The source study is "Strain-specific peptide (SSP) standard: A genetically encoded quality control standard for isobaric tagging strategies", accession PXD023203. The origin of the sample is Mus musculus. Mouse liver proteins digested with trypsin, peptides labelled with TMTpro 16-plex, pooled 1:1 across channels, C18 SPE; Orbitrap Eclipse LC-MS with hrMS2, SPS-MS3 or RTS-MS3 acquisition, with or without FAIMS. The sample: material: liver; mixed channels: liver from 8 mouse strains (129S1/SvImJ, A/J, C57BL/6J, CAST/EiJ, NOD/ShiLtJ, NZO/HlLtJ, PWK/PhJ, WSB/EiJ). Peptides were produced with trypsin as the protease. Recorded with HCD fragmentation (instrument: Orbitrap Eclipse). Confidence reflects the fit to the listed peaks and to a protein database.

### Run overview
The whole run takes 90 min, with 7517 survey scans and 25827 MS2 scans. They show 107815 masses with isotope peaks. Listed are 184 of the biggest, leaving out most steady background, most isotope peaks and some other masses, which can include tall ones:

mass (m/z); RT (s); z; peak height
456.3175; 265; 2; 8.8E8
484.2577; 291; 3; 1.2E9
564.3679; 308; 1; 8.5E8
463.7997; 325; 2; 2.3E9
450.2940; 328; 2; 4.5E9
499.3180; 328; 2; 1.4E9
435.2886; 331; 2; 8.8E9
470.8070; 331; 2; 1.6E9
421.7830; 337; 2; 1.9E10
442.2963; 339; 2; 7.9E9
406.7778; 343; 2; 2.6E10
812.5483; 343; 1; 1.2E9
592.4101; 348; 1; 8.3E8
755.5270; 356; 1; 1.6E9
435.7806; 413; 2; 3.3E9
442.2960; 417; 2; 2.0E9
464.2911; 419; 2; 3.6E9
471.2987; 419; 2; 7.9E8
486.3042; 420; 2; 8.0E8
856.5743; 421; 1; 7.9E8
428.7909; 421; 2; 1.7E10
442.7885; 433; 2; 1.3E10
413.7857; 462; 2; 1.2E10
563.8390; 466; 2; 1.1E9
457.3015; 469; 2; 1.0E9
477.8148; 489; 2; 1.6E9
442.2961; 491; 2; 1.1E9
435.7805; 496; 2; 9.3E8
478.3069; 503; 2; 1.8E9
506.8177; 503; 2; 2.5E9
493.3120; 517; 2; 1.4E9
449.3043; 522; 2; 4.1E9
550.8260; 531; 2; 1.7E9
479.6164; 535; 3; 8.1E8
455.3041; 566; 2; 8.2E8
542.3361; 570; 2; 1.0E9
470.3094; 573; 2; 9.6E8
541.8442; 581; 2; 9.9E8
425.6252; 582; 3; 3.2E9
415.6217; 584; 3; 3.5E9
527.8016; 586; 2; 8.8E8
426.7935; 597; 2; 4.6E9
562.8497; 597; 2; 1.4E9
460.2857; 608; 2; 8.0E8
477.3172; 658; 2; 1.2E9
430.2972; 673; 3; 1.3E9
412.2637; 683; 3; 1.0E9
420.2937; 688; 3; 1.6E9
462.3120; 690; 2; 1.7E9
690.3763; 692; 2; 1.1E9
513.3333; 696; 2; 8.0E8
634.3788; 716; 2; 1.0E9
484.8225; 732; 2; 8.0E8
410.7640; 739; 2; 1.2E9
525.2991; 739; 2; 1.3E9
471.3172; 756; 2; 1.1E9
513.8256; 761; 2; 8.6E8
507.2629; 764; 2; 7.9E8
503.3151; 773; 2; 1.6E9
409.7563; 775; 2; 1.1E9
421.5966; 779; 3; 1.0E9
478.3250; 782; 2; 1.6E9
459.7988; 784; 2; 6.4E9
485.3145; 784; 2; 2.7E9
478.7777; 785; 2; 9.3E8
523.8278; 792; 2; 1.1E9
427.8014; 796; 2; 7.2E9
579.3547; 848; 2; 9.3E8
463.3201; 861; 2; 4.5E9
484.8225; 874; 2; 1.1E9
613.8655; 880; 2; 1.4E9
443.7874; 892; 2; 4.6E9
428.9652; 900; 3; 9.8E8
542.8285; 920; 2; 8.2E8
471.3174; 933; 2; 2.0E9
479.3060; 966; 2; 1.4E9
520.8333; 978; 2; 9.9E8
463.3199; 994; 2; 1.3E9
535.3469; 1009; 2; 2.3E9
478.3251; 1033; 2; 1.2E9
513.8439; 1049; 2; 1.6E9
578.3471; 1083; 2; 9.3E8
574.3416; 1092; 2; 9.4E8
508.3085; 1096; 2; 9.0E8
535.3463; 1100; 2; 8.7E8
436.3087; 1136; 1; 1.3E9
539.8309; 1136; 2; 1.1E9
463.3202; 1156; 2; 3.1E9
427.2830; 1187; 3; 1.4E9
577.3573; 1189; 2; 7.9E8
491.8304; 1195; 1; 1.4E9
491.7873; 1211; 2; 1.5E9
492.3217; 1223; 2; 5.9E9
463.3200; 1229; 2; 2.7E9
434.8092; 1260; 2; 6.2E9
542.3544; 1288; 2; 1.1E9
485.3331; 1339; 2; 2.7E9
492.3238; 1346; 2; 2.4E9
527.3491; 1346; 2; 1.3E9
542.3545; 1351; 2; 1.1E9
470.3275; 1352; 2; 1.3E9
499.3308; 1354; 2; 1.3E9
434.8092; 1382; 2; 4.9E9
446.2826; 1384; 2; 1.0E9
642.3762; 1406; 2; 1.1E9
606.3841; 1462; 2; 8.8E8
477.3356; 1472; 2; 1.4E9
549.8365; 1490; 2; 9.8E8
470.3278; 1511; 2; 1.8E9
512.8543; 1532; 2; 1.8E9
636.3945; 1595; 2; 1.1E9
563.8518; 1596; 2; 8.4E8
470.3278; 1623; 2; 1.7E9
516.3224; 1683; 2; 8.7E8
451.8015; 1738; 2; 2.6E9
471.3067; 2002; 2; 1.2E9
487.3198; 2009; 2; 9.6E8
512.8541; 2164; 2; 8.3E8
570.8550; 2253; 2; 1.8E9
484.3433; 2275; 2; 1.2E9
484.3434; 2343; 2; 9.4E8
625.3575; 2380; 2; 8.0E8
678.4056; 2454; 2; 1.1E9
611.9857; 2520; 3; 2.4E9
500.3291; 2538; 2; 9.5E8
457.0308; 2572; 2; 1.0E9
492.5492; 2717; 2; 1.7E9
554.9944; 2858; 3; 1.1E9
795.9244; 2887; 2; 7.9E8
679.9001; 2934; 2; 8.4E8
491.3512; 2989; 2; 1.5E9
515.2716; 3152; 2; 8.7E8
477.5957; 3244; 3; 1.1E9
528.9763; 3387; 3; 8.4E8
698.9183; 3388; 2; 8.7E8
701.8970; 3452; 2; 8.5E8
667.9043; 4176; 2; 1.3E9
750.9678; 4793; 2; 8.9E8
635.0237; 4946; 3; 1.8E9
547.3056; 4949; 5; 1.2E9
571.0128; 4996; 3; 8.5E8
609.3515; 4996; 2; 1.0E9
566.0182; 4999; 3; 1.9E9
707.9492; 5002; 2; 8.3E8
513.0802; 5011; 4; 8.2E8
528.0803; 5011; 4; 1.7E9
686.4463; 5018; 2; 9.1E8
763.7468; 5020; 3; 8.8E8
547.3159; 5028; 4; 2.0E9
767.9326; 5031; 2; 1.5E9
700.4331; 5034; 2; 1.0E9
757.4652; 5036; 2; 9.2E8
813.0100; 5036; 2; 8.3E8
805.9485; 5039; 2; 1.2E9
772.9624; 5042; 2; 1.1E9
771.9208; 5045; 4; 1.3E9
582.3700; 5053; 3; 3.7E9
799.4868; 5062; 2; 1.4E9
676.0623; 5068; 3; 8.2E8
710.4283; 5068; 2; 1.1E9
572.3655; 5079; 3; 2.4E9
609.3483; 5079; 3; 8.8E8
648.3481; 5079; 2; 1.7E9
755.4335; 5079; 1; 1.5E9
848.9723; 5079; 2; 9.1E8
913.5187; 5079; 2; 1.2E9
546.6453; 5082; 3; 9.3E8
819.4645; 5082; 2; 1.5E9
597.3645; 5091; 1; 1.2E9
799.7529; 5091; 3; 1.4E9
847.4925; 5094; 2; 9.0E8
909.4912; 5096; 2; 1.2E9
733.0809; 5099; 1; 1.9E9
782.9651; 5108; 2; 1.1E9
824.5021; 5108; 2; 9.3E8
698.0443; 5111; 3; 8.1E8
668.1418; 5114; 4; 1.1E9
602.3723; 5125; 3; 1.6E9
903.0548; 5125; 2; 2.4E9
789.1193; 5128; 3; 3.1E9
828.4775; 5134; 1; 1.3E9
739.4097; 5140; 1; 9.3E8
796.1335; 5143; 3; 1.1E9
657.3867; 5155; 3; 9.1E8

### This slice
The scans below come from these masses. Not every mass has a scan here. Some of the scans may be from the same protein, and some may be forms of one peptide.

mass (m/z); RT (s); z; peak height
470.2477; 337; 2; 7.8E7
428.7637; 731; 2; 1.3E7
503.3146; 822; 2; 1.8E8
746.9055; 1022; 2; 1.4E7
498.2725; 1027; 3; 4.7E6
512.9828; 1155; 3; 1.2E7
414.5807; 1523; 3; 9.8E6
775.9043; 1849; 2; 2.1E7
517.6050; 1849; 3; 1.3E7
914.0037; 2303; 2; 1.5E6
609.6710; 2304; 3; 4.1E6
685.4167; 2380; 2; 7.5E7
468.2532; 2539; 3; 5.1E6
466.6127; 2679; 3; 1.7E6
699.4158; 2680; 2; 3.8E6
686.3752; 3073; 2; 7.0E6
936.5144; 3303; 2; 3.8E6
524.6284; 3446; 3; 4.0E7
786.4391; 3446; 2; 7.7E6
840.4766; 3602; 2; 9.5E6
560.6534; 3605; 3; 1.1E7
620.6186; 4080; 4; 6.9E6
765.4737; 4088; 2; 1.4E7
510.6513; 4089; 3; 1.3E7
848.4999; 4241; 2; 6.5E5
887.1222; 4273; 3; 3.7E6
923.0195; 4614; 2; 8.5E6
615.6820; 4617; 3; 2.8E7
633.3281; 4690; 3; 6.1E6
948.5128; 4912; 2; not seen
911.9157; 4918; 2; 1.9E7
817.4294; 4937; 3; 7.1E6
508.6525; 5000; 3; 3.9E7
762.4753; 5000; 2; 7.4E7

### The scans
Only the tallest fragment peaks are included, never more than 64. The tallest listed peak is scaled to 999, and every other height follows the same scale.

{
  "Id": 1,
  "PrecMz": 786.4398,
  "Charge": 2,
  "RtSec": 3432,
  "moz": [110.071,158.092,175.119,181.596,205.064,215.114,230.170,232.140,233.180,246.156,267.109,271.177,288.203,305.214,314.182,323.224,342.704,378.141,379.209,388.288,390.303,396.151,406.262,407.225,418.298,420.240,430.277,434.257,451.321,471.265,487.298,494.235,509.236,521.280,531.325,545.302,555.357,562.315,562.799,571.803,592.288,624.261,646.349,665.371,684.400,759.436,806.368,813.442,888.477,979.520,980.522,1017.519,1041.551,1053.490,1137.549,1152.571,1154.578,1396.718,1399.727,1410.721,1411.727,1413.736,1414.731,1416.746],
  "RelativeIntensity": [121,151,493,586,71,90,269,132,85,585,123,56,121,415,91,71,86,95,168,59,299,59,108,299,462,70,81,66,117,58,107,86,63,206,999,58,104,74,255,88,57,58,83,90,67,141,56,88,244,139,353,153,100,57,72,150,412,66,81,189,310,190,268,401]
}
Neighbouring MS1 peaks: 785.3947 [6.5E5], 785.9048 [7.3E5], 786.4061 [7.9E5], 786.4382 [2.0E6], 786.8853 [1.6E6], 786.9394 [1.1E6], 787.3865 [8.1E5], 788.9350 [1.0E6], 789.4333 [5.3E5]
Putative peptide: [+304.2071]-IHEELDTVVGR [firm]
Peak annotations:
110.071,imm H
158.092,y1-17
175.119,y1
215.114,y2-17
232.140,y2
267.109,int(HE)
305.214,cleaved tag
314.182,y3-17
378.141,int(HEE-18)
390.303,a1
396.151,int(HEE)
418.298,b1
430.277,y4
509.236,int(HEEL)
521.280,b6^2+
531.325,y5
555.357,b2
562.799,b7-18^2+
571.803,b7^2+
646.349,y6
684.400,b3
759.436,y7
813.442,b4
888.477,y8
1017.519,y9
1041.551,b6
1137.549,y10-17
1154.578,y10

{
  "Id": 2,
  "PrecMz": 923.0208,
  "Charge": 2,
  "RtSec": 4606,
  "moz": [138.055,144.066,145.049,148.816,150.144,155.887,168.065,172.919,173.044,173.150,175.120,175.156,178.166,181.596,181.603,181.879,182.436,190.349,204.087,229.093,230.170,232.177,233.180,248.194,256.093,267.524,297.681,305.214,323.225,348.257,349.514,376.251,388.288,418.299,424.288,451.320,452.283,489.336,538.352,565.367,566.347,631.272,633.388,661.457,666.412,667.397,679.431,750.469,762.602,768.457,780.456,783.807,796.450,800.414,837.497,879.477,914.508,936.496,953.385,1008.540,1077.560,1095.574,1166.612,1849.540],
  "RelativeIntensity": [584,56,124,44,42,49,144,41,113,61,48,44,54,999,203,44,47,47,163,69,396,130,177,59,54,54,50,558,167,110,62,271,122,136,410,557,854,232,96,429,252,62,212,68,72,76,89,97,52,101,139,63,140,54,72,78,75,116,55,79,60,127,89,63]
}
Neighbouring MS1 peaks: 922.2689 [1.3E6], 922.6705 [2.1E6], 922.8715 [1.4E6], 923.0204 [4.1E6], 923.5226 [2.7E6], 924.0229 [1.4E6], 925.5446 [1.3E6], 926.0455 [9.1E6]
Putative peptide: [+304.2071]-FLTNNNSAIDK[+304.2071] [firm]
Peak annotations:
305.214,cleaved tag
424.288,a1
451.320,y1
452.283,b1
565.367,b2
566.347,y2
666.412,b3
679.431,y3
750.469,y4
780.456,b4
837.497,y5
914.508,parent-17^2+
1008.540,b6
1077.560,b7-18
1095.574,b7
1166.612,b8

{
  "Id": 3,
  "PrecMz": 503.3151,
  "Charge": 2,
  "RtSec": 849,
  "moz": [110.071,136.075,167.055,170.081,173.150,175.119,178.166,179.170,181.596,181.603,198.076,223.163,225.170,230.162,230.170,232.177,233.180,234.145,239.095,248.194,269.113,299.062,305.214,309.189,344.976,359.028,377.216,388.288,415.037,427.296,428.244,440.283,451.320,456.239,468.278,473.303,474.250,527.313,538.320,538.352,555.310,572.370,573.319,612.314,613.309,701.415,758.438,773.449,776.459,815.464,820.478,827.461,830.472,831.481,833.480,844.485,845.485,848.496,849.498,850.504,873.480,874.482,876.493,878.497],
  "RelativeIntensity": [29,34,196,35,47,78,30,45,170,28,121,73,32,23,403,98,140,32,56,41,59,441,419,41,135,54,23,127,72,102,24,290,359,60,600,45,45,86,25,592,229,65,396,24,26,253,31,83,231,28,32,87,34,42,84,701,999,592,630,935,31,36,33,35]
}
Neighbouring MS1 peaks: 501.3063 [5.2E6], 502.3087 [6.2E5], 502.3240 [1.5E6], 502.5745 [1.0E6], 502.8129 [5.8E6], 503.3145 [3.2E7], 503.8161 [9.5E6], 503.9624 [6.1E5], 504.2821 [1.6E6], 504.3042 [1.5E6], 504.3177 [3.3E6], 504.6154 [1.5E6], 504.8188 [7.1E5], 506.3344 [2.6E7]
Putative peptide: none found

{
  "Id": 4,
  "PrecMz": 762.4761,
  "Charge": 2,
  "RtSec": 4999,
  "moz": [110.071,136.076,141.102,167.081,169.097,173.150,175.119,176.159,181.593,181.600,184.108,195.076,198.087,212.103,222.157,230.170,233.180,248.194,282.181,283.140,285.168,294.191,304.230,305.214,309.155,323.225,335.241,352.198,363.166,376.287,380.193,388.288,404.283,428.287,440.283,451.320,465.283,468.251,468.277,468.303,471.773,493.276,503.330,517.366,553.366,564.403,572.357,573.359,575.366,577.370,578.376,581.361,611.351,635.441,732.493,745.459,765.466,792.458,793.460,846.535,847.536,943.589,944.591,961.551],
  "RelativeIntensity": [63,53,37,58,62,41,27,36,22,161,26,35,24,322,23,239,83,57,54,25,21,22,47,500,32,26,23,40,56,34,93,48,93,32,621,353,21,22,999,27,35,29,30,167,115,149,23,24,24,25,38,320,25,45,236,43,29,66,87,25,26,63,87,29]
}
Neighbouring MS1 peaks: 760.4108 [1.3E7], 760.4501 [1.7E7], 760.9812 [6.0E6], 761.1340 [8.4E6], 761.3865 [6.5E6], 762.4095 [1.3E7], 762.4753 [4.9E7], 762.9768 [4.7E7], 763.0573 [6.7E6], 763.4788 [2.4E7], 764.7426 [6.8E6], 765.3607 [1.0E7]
Putative peptide: [+304.2071]-YLPNPALK[+304.2071] [firm]
Peak annotations:
136.076,imm Y
141.102,int(PA-28)
169.097,int(PA)
184.108,int(PN-28)
212.103,int(PN)
282.181,int(PAL)
283.140,int(NPA)
305.214,cleaved tag
309.155,int(PNP)
380.193,int(PNPA)
440.283,a1
451.320,y1
468.277,b1
493.276,int(PNPAL)
553.366,a2
564.403,y2
581.361,b2
635.441,y3
732.493,y4
792.458,b4
846.535,y5
847.536,y5 13C
943.589,y6

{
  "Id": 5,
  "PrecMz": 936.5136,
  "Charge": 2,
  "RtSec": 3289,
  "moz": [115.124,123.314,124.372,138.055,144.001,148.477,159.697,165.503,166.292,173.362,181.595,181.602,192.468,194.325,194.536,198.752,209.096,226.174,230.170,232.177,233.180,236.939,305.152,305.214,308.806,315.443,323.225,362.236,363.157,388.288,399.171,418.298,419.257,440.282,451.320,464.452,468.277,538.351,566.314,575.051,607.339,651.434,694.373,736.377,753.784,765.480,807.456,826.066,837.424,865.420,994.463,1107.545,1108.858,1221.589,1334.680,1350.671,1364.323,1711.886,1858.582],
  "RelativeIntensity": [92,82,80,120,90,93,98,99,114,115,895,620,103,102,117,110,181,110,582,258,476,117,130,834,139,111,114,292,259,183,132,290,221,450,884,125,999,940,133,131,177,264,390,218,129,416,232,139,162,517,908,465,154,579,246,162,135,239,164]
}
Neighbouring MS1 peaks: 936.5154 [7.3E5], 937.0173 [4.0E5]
Putative peptide: [+304.2071]-GGTSEEEINLSK[+304.2071] [firm]
Peak annotations:
305.214,cleaved tag
362.236,b1
419.257,b2
451.320,y1
538.351,y2
607.339,b4
651.434,y3
736.377,b5
765.480,y4
837.424,a6
865.420,b6
994.463,b7
1107.545,b8
1221.589,b9
1334.680,b10

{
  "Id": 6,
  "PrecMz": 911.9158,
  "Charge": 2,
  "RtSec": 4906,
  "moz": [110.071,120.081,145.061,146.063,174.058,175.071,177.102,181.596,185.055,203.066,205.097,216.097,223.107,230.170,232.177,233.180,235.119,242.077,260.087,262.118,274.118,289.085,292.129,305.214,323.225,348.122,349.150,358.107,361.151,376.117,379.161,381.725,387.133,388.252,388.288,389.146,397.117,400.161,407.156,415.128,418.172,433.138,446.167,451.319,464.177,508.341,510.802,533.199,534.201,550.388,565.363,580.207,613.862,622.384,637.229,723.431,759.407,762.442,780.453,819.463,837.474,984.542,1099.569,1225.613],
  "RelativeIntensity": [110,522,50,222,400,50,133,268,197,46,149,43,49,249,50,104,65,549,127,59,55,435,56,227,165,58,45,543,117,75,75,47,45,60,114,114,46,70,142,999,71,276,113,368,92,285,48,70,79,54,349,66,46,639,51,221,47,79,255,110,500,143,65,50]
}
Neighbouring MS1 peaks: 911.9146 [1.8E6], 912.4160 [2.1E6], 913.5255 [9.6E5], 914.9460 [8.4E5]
Putative peptide: [+42.0106]-MDSGFGSDFGGTGGGK[+304.2071] [firm]
Peak annotations:
120.081,imm F
145.061,int(SG)
146.063,a1
174.058,b1
175.071,int(DS-28)
177.102,int(GF-28)
185.055,int(DS-18)
203.066,int(DS)
205.097,int(GF)
216.097,int(GGT)
242.077,int(DSG-18)
260.087,int(DSG)
262.118,int(GFG)
274.118,int(SGF-18)
289.085,b2
292.129,int(SGF)
305.214,cleaved tag
348.122,a3
349.150,int(SGFG)
358.107,b3-18
376.117,b3
407.156,int(DSGF)
415.128,b4-18
433.138,b4
451.319,y1
508.341,y2
565.363,y3
580.207,b5
622.384,y4
637.229,b6
723.431,y5
762.442,y6-18
780.453,y6
819.463,y7-18
837.474,y7
984.542,y8
1099.569,y9
1225.613,y11-18

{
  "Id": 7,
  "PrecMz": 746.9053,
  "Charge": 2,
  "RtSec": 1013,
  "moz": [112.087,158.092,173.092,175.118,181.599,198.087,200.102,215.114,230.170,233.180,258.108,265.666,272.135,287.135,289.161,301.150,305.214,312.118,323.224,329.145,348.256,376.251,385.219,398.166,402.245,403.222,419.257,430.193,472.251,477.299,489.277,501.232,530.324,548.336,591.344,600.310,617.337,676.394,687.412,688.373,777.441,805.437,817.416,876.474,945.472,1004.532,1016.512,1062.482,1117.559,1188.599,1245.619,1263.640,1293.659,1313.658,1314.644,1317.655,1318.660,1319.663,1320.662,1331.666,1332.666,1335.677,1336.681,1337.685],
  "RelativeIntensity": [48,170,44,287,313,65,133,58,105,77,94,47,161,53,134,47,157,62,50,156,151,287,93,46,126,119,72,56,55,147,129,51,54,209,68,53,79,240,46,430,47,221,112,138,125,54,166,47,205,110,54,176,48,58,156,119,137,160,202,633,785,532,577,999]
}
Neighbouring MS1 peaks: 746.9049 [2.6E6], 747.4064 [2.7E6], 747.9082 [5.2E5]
Putative peptide: [+304.2071]-ATAQEAQSLGGR [firm]
Peak annotations:
112.087,imm R-17
158.092,y1-17
175.118,y1
215.114,y2-17
272.135,y3-17
287.135,int(AQS)
289.161,y3
301.150,int(TAQ)
305.214,cleaved tag
329.145,int(AQE)
348.256,a1
376.251,b1
385.219,y4-17
402.245,y4
430.193,int(TAQE)
472.251,y5-17
477.299,b2
489.277,y5
530.324,b3-18
548.336,b3
600.310,y6-17
617.337,y6
676.394,b4
688.373,y7
777.441,a5
805.437,b5
817.416,y8
876.474,b6
945.472,y9
1004.532,b7
1016.512,y10
1117.559,y11

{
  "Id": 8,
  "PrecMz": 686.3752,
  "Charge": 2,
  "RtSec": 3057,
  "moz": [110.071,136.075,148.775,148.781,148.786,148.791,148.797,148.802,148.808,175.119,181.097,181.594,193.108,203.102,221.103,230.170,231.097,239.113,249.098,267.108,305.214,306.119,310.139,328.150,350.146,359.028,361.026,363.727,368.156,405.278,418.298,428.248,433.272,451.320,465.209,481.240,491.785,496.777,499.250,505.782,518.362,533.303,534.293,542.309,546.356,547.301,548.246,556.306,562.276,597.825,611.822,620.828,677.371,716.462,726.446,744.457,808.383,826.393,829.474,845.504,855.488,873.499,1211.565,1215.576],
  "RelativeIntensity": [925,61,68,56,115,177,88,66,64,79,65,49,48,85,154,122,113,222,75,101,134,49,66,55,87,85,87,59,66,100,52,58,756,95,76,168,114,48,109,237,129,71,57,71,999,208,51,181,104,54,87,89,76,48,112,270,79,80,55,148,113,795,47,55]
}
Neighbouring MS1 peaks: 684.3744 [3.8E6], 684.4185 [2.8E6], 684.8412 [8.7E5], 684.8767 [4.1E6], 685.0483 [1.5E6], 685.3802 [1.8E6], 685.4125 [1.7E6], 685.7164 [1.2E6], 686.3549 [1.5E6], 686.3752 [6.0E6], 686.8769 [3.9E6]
Putative peptide: [+304.2071]-QLPTEHTEL [firm]
Peak annotations:
110.071,imm H
203.102,int(TE-28)
221.103,int(HT-18)
231.097,int(TE)
239.113,int(HT)
249.098,int(EH-18)
267.108,int(EH)
305.214,cleaved tag
310.139,int(PTE-18)
328.150,int(PTE)
350.146,int(TEH-18)
368.156,int(TEH)
405.278,a1
433.272,b1
465.209,int(PTEH)
481.240,y4-18
496.777,b6-18^2+
499.250,y4
505.782,b6^2+
518.362,a2
546.356,b2
547.301,b7-18^2+
556.306,b7^2+
611.822,b8-18^2+
620.828,b8^2+
677.371,parent-18^2+
716.462,a4
726.446,b4-18
744.457,b4
808.383,y7-18
826.393,y7
845.504,a5
855.488,b5-18
873.499,b5

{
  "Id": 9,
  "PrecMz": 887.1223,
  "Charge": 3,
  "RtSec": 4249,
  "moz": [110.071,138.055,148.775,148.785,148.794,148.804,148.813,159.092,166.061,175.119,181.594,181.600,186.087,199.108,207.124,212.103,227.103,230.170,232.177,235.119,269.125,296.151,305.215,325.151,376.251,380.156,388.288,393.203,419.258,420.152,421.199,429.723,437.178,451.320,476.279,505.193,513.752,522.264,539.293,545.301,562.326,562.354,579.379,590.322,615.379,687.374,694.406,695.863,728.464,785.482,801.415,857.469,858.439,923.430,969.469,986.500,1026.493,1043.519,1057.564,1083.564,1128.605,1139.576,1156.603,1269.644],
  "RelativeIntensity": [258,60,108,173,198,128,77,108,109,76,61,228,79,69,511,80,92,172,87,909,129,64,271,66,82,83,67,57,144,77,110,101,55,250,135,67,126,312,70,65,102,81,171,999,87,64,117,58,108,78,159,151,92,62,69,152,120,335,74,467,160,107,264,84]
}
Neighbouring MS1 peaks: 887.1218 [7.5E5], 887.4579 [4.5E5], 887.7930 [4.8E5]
Putative peptide: [+304.2071]-NGNPNGQGLPHWPEYDQK[+304.2071] [firm]
Peak annotations:
110.071,imm H
159.092,imm W
186.087,int(GQ)
199.108,int(PE-28)
207.124,int(PH-28)
212.103,int(NP)
227.103,int(PE)
235.119,int(PH)
269.125,int(GNP)
305.215,cleaved tag
419.258,b1
421.199,int(PHW)
451.320,y1
476.279,b2
505.193,int(PEYD)
562.326,a3
562.354,y2-17
579.379,y2
590.322,b3
687.374,b4
694.406,y3
695.863,b11^2+
801.415,b5
857.469,y4
858.439,b6
969.469,b7-17
986.500,b7
1026.493,b8-17
1043.519,b8
1083.564,y6
1128.605,a9
1139.576,b9-17
1156.603,b9
1269.644,y7

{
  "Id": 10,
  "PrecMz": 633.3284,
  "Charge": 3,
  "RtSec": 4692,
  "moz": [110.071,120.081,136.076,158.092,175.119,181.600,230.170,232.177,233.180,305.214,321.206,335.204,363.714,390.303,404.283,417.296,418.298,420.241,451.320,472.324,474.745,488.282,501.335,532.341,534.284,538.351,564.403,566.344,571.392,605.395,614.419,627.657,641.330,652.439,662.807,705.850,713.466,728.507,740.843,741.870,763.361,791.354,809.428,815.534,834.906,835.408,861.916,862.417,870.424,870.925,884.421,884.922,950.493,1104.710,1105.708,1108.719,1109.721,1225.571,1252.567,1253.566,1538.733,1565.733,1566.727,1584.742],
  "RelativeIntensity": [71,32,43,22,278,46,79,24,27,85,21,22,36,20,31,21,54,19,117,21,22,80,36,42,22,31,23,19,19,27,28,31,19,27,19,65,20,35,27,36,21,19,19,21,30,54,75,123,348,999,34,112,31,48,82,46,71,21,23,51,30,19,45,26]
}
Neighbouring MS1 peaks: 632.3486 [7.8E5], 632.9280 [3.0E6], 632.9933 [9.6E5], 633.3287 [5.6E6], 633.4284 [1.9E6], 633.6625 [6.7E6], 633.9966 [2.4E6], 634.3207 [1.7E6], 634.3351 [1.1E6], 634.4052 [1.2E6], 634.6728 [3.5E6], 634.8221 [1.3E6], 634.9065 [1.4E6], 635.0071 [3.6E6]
Putative peptide: [+304.2071]-IGGHGAEYVAEALER and a sodium ion in place of a proton (+21.982 Da), position not fixed by the fragments [good]
Peak annotations:
110.071,imm H
136.076,imm Y
158.092,y1-17
175.119,y1
305.214,cleaved tag
335.204,b4^2+
363.714,b5^2+
390.303,a1
418.298,b1
474.745,b7^2+
488.282,y4
532.341,b3
627.657,parent-17^3+
641.330,b10^2+
705.850,b11^2+
740.843,y14^2+
950.493,y8

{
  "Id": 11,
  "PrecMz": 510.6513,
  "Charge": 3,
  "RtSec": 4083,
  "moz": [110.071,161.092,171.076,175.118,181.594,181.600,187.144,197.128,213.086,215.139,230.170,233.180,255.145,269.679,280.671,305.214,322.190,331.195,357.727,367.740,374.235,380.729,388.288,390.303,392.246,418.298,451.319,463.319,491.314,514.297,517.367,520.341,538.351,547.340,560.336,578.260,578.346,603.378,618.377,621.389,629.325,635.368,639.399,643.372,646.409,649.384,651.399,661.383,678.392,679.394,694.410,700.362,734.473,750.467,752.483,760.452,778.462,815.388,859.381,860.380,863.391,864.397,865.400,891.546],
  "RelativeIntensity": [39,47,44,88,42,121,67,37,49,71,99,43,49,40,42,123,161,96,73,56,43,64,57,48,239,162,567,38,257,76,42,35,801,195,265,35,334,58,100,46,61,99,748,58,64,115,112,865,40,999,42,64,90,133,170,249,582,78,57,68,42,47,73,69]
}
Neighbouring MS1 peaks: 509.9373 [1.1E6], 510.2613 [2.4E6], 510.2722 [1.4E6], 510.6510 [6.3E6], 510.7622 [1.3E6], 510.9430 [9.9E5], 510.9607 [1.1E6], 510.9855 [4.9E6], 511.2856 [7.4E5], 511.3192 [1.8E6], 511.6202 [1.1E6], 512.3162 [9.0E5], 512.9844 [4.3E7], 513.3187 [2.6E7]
Putative peptide: [+304.2071]-SVSTVLTSK[+304.2071] [firm]
Peak annotations:
187.144,int(LT-28)
197.128,int(LT-18)
215.139,int(LT)
269.679,y2^2+
305.214,cleaved tag
367.740,y4-18^2+
392.246,b1
451.319,y1
463.319,a2
491.314,b2
520.341,y2-18
538.351,y2
560.336,b3-18
578.346,b3
621.389,y3-18
639.399,y3
651.399,a4
661.383,b4-18
679.394,b4
734.473,y4-18
750.467,a5
752.483,y4
760.452,b5-18
778.462,b5
891.546,b6

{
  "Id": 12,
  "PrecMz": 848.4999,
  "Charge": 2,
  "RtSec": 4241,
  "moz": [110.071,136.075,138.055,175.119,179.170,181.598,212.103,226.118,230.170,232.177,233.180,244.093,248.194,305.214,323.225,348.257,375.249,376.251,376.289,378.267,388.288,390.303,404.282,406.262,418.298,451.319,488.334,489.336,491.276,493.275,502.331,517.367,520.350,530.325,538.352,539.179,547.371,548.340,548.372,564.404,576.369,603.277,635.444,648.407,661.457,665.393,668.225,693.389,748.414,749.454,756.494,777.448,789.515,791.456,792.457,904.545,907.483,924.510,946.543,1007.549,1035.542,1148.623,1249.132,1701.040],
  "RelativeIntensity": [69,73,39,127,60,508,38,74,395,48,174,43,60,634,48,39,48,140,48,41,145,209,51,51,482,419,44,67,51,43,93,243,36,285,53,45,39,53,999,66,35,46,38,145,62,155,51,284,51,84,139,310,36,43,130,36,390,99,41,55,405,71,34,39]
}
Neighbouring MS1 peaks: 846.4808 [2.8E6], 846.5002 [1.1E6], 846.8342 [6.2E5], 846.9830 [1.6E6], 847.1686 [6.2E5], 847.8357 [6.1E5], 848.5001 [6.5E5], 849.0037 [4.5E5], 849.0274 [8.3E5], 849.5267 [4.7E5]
Putative peptide: [+304.2071]-PQYVDQIPK[+304.2071] [firm]
Peak annotations:
136.075,imm Y
305.214,cleaved tag
451.319,y1
502.331,a2
530.325,b2
548.372,y2
661.457,y3
665.393,a3
693.389,b3
789.515,y4
792.457,b4
904.545,y5
907.483,b5
1007.549,a6
1035.542,b6
1148.623,b7

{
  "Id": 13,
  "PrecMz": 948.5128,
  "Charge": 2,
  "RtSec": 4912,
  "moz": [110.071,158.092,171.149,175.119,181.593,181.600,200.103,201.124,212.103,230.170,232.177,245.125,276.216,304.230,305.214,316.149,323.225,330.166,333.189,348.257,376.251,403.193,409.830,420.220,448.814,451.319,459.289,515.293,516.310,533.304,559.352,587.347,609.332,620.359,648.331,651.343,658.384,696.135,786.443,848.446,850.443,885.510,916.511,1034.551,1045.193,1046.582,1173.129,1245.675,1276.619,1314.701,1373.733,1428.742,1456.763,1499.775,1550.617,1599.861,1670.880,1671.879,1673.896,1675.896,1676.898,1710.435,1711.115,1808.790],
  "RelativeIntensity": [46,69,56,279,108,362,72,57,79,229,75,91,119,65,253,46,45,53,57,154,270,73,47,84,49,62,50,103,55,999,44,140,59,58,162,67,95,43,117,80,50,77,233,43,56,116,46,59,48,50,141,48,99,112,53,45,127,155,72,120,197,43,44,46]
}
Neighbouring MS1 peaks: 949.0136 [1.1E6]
Putative peptide: [+304.2071]-AM[+15.9949]GAAQVVVTDLSASR [firm]
Peak annotations:
158.092,y1-17
175.119,y1
200.103,int(AQ)
201.124,int(VT)
245.125,y2-17
305.214,cleaved tag
316.149,int(VTD)
330.166,int(TDL)
333.189,y3
348.257,a1
376.251,b1
403.193,y4-17
420.220,y4
459.289,b2-64
515.293,y5-18
516.310,b3-64
533.304,y5
587.347,b4-64
648.331,y6
651.343,b4
658.384,b5-64
786.443,b6-64
848.446,y8
850.443,b6
885.510,b7-64
916.511,parent-64^2+
1046.582,y10
1245.675,y12
1373.733,y14

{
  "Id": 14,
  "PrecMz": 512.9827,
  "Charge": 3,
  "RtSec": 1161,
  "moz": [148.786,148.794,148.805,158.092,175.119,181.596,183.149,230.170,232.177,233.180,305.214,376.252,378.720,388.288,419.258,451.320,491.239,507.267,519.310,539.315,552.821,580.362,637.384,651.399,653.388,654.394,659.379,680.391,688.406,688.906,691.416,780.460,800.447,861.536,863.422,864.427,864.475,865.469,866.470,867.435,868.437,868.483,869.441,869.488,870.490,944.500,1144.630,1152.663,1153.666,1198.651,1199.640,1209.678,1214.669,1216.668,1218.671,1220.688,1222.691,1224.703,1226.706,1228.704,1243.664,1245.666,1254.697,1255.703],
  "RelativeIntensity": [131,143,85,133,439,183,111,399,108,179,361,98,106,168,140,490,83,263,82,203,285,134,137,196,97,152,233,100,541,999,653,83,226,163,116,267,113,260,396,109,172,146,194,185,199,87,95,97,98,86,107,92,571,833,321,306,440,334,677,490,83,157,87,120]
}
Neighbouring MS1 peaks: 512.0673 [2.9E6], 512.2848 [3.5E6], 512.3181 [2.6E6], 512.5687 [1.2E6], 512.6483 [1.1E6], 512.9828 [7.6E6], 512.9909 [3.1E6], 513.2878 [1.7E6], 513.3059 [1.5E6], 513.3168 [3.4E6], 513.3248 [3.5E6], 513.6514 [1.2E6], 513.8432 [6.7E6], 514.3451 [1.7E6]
Putative peptide: [+304.2071]-NTRPLAEK[+304.2071] [fair]
Peak annotations:
305.214,cleaved tag
378.720,b4-17^2+
419.258,b1
451.320,y1
580.362,y2
651.399,y3
659.379,b3-17
861.536,y5

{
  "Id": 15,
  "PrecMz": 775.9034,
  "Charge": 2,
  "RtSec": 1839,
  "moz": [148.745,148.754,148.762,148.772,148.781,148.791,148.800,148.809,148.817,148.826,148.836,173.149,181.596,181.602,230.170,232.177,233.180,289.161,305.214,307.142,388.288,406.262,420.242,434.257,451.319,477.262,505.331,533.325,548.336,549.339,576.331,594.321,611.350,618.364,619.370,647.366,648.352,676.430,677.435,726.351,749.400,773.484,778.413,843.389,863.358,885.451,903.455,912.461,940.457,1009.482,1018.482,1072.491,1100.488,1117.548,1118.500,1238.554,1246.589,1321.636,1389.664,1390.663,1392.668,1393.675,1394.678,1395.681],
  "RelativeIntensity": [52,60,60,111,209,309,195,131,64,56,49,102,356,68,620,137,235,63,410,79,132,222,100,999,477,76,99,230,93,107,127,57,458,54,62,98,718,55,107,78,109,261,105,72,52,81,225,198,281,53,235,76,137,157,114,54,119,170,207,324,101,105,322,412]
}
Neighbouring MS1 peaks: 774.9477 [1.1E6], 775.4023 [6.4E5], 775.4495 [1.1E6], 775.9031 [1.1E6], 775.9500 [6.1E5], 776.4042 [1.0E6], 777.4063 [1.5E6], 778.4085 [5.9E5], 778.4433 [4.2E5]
Putative peptide: [+304.2071]-EVDEYC[+57.0215]K[+304.2071] [firm]
Peak annotations:
305.214,cleaved tag
406.262,a1
434.257,b1
451.319,y1
505.331,a2
533.325,b2
594.321,y2-17
611.350,y2
648.352,b3
885.451,y4-18
903.455,y4
912.461,a5
940.457,b5
1018.482,y5
1072.491,a6
1100.488,b6
1117.548,y6
Looks chimeric with: [+304.2071]-DGVAEPPQK[+304.2071], charge 2, m/z 774.95; its peaks: b2 477.262, b3 576.331, b4 647.366, y3 676.430, y4 773.484

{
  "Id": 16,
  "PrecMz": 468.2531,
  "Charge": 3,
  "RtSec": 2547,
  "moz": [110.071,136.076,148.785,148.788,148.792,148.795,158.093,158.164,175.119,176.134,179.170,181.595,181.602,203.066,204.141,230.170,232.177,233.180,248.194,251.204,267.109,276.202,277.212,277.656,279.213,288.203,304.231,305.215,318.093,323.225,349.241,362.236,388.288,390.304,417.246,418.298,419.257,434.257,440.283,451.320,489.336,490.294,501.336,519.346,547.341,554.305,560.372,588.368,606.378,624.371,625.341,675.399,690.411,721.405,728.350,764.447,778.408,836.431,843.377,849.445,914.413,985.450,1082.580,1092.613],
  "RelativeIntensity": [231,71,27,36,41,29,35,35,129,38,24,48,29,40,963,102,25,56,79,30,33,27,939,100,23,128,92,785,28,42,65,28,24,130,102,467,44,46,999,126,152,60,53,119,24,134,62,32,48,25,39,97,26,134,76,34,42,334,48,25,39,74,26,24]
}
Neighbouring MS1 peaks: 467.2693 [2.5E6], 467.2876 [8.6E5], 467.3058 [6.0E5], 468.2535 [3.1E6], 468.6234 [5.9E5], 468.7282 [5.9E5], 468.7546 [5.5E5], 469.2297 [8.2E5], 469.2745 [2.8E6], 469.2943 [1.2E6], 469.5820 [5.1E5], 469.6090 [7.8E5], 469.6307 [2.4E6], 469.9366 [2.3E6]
Putative peptide: [+304.2071]-LAADCAHELR [firm]
Peak annotations:
110.071,imm H
158.093,y1-17
175.119,y1
277.656,y4^2+
288.203,y2
305.215,cleaved tag
390.304,a1
417.246,y3
418.298,b1
489.336,b2
554.305,y4
560.372,b3
625.341,y5
675.399,b4
728.350,y6
778.408,b5
843.377,y7
849.445,b6
914.413,y8
985.450,y9

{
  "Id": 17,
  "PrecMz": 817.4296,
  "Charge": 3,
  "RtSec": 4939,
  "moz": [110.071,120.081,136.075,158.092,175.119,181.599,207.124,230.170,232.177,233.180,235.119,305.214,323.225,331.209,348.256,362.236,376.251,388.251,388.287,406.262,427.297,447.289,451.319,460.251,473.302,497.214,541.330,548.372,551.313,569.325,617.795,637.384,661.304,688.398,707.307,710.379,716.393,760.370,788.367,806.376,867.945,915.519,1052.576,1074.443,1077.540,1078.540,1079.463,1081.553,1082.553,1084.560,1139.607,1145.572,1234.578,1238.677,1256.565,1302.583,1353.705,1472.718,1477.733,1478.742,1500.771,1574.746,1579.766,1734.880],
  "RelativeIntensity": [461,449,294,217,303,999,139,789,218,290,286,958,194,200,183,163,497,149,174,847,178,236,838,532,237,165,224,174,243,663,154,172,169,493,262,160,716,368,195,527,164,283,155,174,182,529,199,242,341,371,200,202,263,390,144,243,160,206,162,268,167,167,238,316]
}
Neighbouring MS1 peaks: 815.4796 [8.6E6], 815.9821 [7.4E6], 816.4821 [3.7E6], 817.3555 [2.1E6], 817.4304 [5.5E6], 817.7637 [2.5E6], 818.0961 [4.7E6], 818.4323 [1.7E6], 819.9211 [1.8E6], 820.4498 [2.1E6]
Putative peptide: unassigned

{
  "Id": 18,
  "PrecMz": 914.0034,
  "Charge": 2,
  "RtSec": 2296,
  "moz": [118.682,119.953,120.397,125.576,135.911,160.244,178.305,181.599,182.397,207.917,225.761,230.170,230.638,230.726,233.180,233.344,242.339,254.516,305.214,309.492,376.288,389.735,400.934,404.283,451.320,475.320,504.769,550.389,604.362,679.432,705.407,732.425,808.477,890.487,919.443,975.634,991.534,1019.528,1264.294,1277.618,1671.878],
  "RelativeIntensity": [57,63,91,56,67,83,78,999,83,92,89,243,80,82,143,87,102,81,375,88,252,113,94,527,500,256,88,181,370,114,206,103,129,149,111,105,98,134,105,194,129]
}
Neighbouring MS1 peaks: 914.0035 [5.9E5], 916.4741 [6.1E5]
Putative peptide: [+304.2071]-VAETANEEEVK[+304.2071] [firm]
Peak annotations:
305.214,cleaved tag
376.288,a1
404.283,b1
451.320,y1
475.320,b2
550.389,y2
604.362,b3
679.432,y3
705.407,b4
808.477,y4
890.487,b6
991.534,a7
1019.528,b7
1277.618,b9

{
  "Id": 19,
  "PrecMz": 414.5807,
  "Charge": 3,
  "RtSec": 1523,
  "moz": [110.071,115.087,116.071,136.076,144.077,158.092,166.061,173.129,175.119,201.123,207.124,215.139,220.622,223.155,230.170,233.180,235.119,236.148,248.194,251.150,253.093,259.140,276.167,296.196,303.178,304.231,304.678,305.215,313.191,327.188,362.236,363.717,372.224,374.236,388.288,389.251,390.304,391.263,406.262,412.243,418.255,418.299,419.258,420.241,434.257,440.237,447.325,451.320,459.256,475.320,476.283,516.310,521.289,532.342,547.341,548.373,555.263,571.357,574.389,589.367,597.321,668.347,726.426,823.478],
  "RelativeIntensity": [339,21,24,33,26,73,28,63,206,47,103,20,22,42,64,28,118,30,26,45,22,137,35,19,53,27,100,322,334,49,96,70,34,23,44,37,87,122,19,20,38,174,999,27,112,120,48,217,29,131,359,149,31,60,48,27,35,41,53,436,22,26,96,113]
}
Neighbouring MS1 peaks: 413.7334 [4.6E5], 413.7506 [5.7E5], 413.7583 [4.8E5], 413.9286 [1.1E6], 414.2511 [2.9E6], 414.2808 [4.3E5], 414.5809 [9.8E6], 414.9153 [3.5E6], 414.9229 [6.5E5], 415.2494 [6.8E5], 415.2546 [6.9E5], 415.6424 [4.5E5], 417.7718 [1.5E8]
Putative peptide: [+304.2071]-NPHLSLTR [firm]
Peak annotations:
110.071,imm H
158.092,y1-17
173.129,int(LS-28)
175.119,y1
201.123,int(LS)
207.124,int(PH-28)
215.139,int(LT)
223.155,int(HL-28)
235.119,int(PH)
251.150,int(HL)
259.140,y2-17
276.167,y2
305.215,cleaved tag
327.188,b3^2+
363.717,y6^2+
372.224,y3-17
389.251,y3
391.263,a1
412.243,y7^2+
419.258,b1
459.256,y4-17
476.283,y4
516.310,b2
571.357,y5-18
589.367,y5
726.426,y6
823.478,y7

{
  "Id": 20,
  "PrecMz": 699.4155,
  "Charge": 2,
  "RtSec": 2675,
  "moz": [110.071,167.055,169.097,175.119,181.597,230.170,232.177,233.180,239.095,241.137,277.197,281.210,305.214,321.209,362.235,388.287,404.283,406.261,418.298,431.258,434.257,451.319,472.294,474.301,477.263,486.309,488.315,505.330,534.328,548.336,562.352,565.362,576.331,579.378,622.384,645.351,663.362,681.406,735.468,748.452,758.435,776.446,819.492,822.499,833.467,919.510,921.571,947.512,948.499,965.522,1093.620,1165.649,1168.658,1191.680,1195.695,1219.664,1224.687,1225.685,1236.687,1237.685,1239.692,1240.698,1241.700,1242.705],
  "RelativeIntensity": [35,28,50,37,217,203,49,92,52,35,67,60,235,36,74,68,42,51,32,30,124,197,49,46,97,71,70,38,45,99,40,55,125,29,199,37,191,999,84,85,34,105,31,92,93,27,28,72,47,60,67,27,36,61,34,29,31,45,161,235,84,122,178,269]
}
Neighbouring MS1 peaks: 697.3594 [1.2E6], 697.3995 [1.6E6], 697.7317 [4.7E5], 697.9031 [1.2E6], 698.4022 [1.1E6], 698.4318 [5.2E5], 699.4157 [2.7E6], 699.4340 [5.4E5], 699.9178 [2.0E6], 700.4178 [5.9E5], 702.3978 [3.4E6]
Putative peptide: [+304.2071]-GS[+27.9949]VSLGNK[+304.2071] [good]
Peak annotations:
305.214,cleaved tag
362.235,b1
451.319,y1
477.263,b2
548.336,a3
565.362,y2
576.331,b3
622.384,y3
645.351,b4-18
663.362,b4
735.468,y4
748.452,a5
758.435,b5-18
776.446,b5
822.499,y5
833.467,b6
919.510,a7
921.571,y6
947.512,b7

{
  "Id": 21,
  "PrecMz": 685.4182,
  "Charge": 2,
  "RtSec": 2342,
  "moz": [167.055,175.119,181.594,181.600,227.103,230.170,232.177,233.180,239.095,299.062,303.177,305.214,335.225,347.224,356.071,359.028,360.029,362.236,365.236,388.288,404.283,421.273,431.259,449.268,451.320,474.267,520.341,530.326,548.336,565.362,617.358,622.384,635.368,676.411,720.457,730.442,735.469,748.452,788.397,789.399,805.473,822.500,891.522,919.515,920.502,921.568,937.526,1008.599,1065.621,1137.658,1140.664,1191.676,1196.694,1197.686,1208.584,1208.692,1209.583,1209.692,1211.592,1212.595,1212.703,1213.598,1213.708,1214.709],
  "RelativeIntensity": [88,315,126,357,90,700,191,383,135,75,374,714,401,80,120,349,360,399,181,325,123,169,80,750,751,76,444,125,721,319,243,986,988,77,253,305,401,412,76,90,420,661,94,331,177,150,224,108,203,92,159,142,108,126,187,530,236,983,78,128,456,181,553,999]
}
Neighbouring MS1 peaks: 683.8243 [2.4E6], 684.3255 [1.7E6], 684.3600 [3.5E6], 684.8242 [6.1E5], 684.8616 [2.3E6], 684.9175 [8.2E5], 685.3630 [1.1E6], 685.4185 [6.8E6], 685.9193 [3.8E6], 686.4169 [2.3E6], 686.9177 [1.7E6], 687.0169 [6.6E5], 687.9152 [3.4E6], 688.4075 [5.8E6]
Compared with scan 20, the neutral mass is about 27.99 Da lighter. Recurring here: scan 20's b1, y1, y2, y3, y4, y5 and y6. Moved by the same mass: scan 20's b2 to 449.268, b3 to 548.336, b4 to 635.368, b5 to 748.452, b6 to 805.473.
Putative peptide: [+304.2071]-GSVSLGNK[+304.2071] [firm]
Peak annotations:
305.214,cleaved tag
362.236,b1
421.273,a2
431.259,b2-18
449.268,b2
451.320,y1
520.341,a3
530.326,b3-18
548.336,b3
565.362,y2
617.358,b4-18
622.384,y3
635.368,b4
676.411,parent-18^2+
720.457,a5
730.442,b5-18
735.469,y4
748.452,b5
805.473,b6
822.500,y5
891.522,a7
919.515,b7
921.568,y6
1008.599,y7

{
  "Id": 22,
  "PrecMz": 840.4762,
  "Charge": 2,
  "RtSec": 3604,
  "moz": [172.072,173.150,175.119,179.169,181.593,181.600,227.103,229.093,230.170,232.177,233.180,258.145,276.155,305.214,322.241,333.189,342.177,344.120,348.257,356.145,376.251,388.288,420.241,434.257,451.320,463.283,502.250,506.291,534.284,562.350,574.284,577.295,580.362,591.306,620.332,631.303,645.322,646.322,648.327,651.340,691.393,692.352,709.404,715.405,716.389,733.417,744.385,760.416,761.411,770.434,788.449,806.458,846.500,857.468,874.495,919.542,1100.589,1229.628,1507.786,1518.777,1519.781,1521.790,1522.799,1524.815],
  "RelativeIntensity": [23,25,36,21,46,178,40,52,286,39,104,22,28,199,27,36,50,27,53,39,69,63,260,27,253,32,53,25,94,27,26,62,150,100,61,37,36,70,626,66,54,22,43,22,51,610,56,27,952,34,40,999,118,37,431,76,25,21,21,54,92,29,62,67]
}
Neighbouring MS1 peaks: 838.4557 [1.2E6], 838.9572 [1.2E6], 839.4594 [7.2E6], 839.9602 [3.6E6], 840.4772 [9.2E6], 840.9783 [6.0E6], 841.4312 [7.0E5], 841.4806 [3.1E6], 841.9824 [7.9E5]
Putative peptide: [+304.2071]-DNGGLIPEEK[+304.2071] [firm]
Peak annotations:
172.072,int(NG)
227.103,int(PE)
229.093,int(NGG)
305.214,cleaved tag
342.177,int(NGGL)
356.145,int(PEE)
420.241,b1
451.320,y1
506.291,a2
534.284,b2
562.350,y2-18
574.284,b3-17
580.362,y2
591.306,b3
620.332,a4
631.303,b4-17
648.327,b4
691.393,y3-18
709.404,y3
733.417,a5
744.385,b5-17
761.411,b5
788.449,y4-18
806.458,y4
846.500,a6
857.468,b6-17
874.495,b6
919.542,y5
1100.589,b8
1229.628,b9

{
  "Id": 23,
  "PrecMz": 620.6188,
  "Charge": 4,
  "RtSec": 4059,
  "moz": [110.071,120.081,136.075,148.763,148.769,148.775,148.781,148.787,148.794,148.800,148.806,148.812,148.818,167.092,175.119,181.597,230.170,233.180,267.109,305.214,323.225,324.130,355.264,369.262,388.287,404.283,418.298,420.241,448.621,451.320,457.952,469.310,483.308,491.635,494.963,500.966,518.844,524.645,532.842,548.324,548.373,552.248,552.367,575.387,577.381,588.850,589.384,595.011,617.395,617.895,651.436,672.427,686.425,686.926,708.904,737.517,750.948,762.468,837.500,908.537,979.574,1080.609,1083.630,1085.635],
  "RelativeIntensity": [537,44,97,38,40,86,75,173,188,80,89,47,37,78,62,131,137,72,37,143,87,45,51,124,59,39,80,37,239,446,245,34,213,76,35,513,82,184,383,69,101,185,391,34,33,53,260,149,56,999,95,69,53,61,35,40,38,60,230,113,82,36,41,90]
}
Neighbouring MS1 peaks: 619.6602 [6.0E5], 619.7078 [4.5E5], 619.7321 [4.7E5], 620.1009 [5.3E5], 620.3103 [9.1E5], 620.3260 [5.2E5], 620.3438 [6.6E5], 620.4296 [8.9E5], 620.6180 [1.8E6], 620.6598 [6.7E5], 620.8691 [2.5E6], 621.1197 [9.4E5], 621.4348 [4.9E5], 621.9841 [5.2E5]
Putative peptide: [+304.2071]-K[+304.2071]PMVLGHEAAGT[+27.9949]VTK[+304.2071] [good]
Peak annotations:
110.071,imm H
267.109,int(HE)
305.214,cleaved tag
324.130,int(GHE)
369.262,b1^2+
451.320,y1
457.952,b7^3+
483.308,b3^2+
500.966,b8^3+
524.645,b9^3+
532.842,b4^2+
548.324,b10^3+
552.367,y2
589.384,b5^2+
617.895,b6^2+
651.436,y3
686.425,b7^2+
686.926,b7^2+ 13C
737.517,b1
750.948,b8^2+
762.468,y4-18
837.500,y5
908.537,y6
979.574,y7

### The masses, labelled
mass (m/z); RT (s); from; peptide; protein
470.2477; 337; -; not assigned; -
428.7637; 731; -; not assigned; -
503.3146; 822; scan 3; not assigned; -
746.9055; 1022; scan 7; [+304.2071]-ATAQEAQSLGGR; Dhrs1
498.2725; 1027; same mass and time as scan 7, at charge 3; [+304.2071]-ATAQEAQSLGGR; Dhrs1
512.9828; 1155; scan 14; [+304.2071]-NTRPLAEK[+304.2071] (uncertain); Ces1e, if the peptide is right
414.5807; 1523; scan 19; [+304.2071]-NPHLSLTR; Cyp1a2 (or a close relative)
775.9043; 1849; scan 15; [+304.2071]-EVDEYC[+57.0215]K[+304.2071]; Sord
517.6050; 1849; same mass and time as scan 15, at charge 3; [+304.2071]-EVDEYC[+57.0215]K[+304.2071]; Sord
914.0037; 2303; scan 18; [+304.2071]-VAETANEEEVK[+304.2071]; Abce1
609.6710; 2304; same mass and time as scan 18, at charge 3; [+304.2071]-VAETANEEEVK[+304.2071]; Abce1
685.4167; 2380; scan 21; [+304.2071]-GSVSLGNK[+304.2071]; Sord
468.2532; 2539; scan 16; [+304.2071]-LAADCAHELR; Dhrs1
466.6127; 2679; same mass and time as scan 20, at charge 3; [+304.2071]-GS[+27.9949]VSLGNK[+304.2071]; Sord
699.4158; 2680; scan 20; [+304.2071]-GS[+27.9949]VSLGNK[+304.2071]; Sord
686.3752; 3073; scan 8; [+304.2071]-QLPTEHTEL; Ces1e
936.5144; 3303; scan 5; [+304.2071]-GGTSEEEINLSK[+304.2071]; Ces1e
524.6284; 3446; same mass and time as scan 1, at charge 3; [+304.2071]-IHEELDTVVGR; Cyp1a2
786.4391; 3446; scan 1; [+304.2071]-IHEELDTVVGR; Cyp1a2
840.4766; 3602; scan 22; [+304.2071]-DNGGLIPEEK[+304.2071]; Cyp1a2
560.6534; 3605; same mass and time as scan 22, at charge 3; [+304.2071]-DNGGLIPEEK[+304.2071]; Cyp1a2
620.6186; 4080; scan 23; [+304.2071]-K[+304.2071]PMVLGHEAAGT[+27.9949]VTK[+304.2071]; Sord
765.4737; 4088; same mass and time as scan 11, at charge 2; [+304.2071]-SVSTVLTSK[+304.2071]; Hba (or a close relative)
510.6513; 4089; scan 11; [+304.2071]-SVSTVLTSK[+304.2071]; Hba (or a close relative)
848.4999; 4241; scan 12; [+304.2071]-PQYVDQIPK[+304.2071]; Abce1
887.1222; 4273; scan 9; [+304.2071]-NGNPNGQGLPHWPEYDQK[+304.2071]; Ces1e
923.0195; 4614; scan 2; [+304.2071]-FLTNNNSAIDK[+304.2071]; Cyp1a2
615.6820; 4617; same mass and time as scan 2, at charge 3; [+304.2071]-FLTNNNSAIDK[+304.2071]; Cyp1a2
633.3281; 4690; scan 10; [+304.2071]-IGGHGAEYVAEALER + a sodium ion in place of a proton (+21.982 Da) (site open); a variant or close relative of Hba
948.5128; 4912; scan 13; [+304.2071]-AM[+15.9949]GAAQVVVTDLSASR; Sord
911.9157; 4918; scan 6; [+42.0106]-MDSGFGSDFGGTGGGK[+304.2071]; Timm13
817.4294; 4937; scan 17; not assigned; -
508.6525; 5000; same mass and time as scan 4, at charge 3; [+304.2071]-YLPNPALK[+304.2071]; Cyp1a2
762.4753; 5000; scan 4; [+304.2071]-YLPNPALK[+304.2071]; Cyp1a2

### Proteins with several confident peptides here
- Scans 1, 2, 4, 19 and 22: 5 peptides of Cytochrome P450 1A2 (Cyp1a2, P00186). These scans cover residues 59-66, 243-250, 295-304, 341-351 and 430-440 of its 513 residues. 1 of the peptides could also come from a close relative.
- Scans 5, 8 and 9: 3 peptides of Carboxylesterase 1E (Ces1e, Q64176). These scans cover residues 482-493, 505-522 and 554-562 of its 562 residues. Scan 14 may belong here too.
- Scans 7 and 16: 2 peptides of Dehydrogenase/reductase SDR family member 1 (Dhrs1, Q99L04). These scans cover residues 46-57 and 173-182 of its 313 residues.
- Scans 10 and 11: 2 peptides of Hemoglobin subunit alpha (Hba, P01942) or of its close relatives.
- Scans 12 and 18: 2 peptides of ATP-binding cassette sub-family E member 1 (Abce1, P61222). These scans cover residues 170-178 and 333-343 of its 599 residues.
- Scans 13, 15, 20, 21 and 23: 4 peptides of Sorbitol dehydrogenase (Sord, Q64442). These scans cover residues 64-78, 101-107, 168-175 and 194-209 of its 357 residues.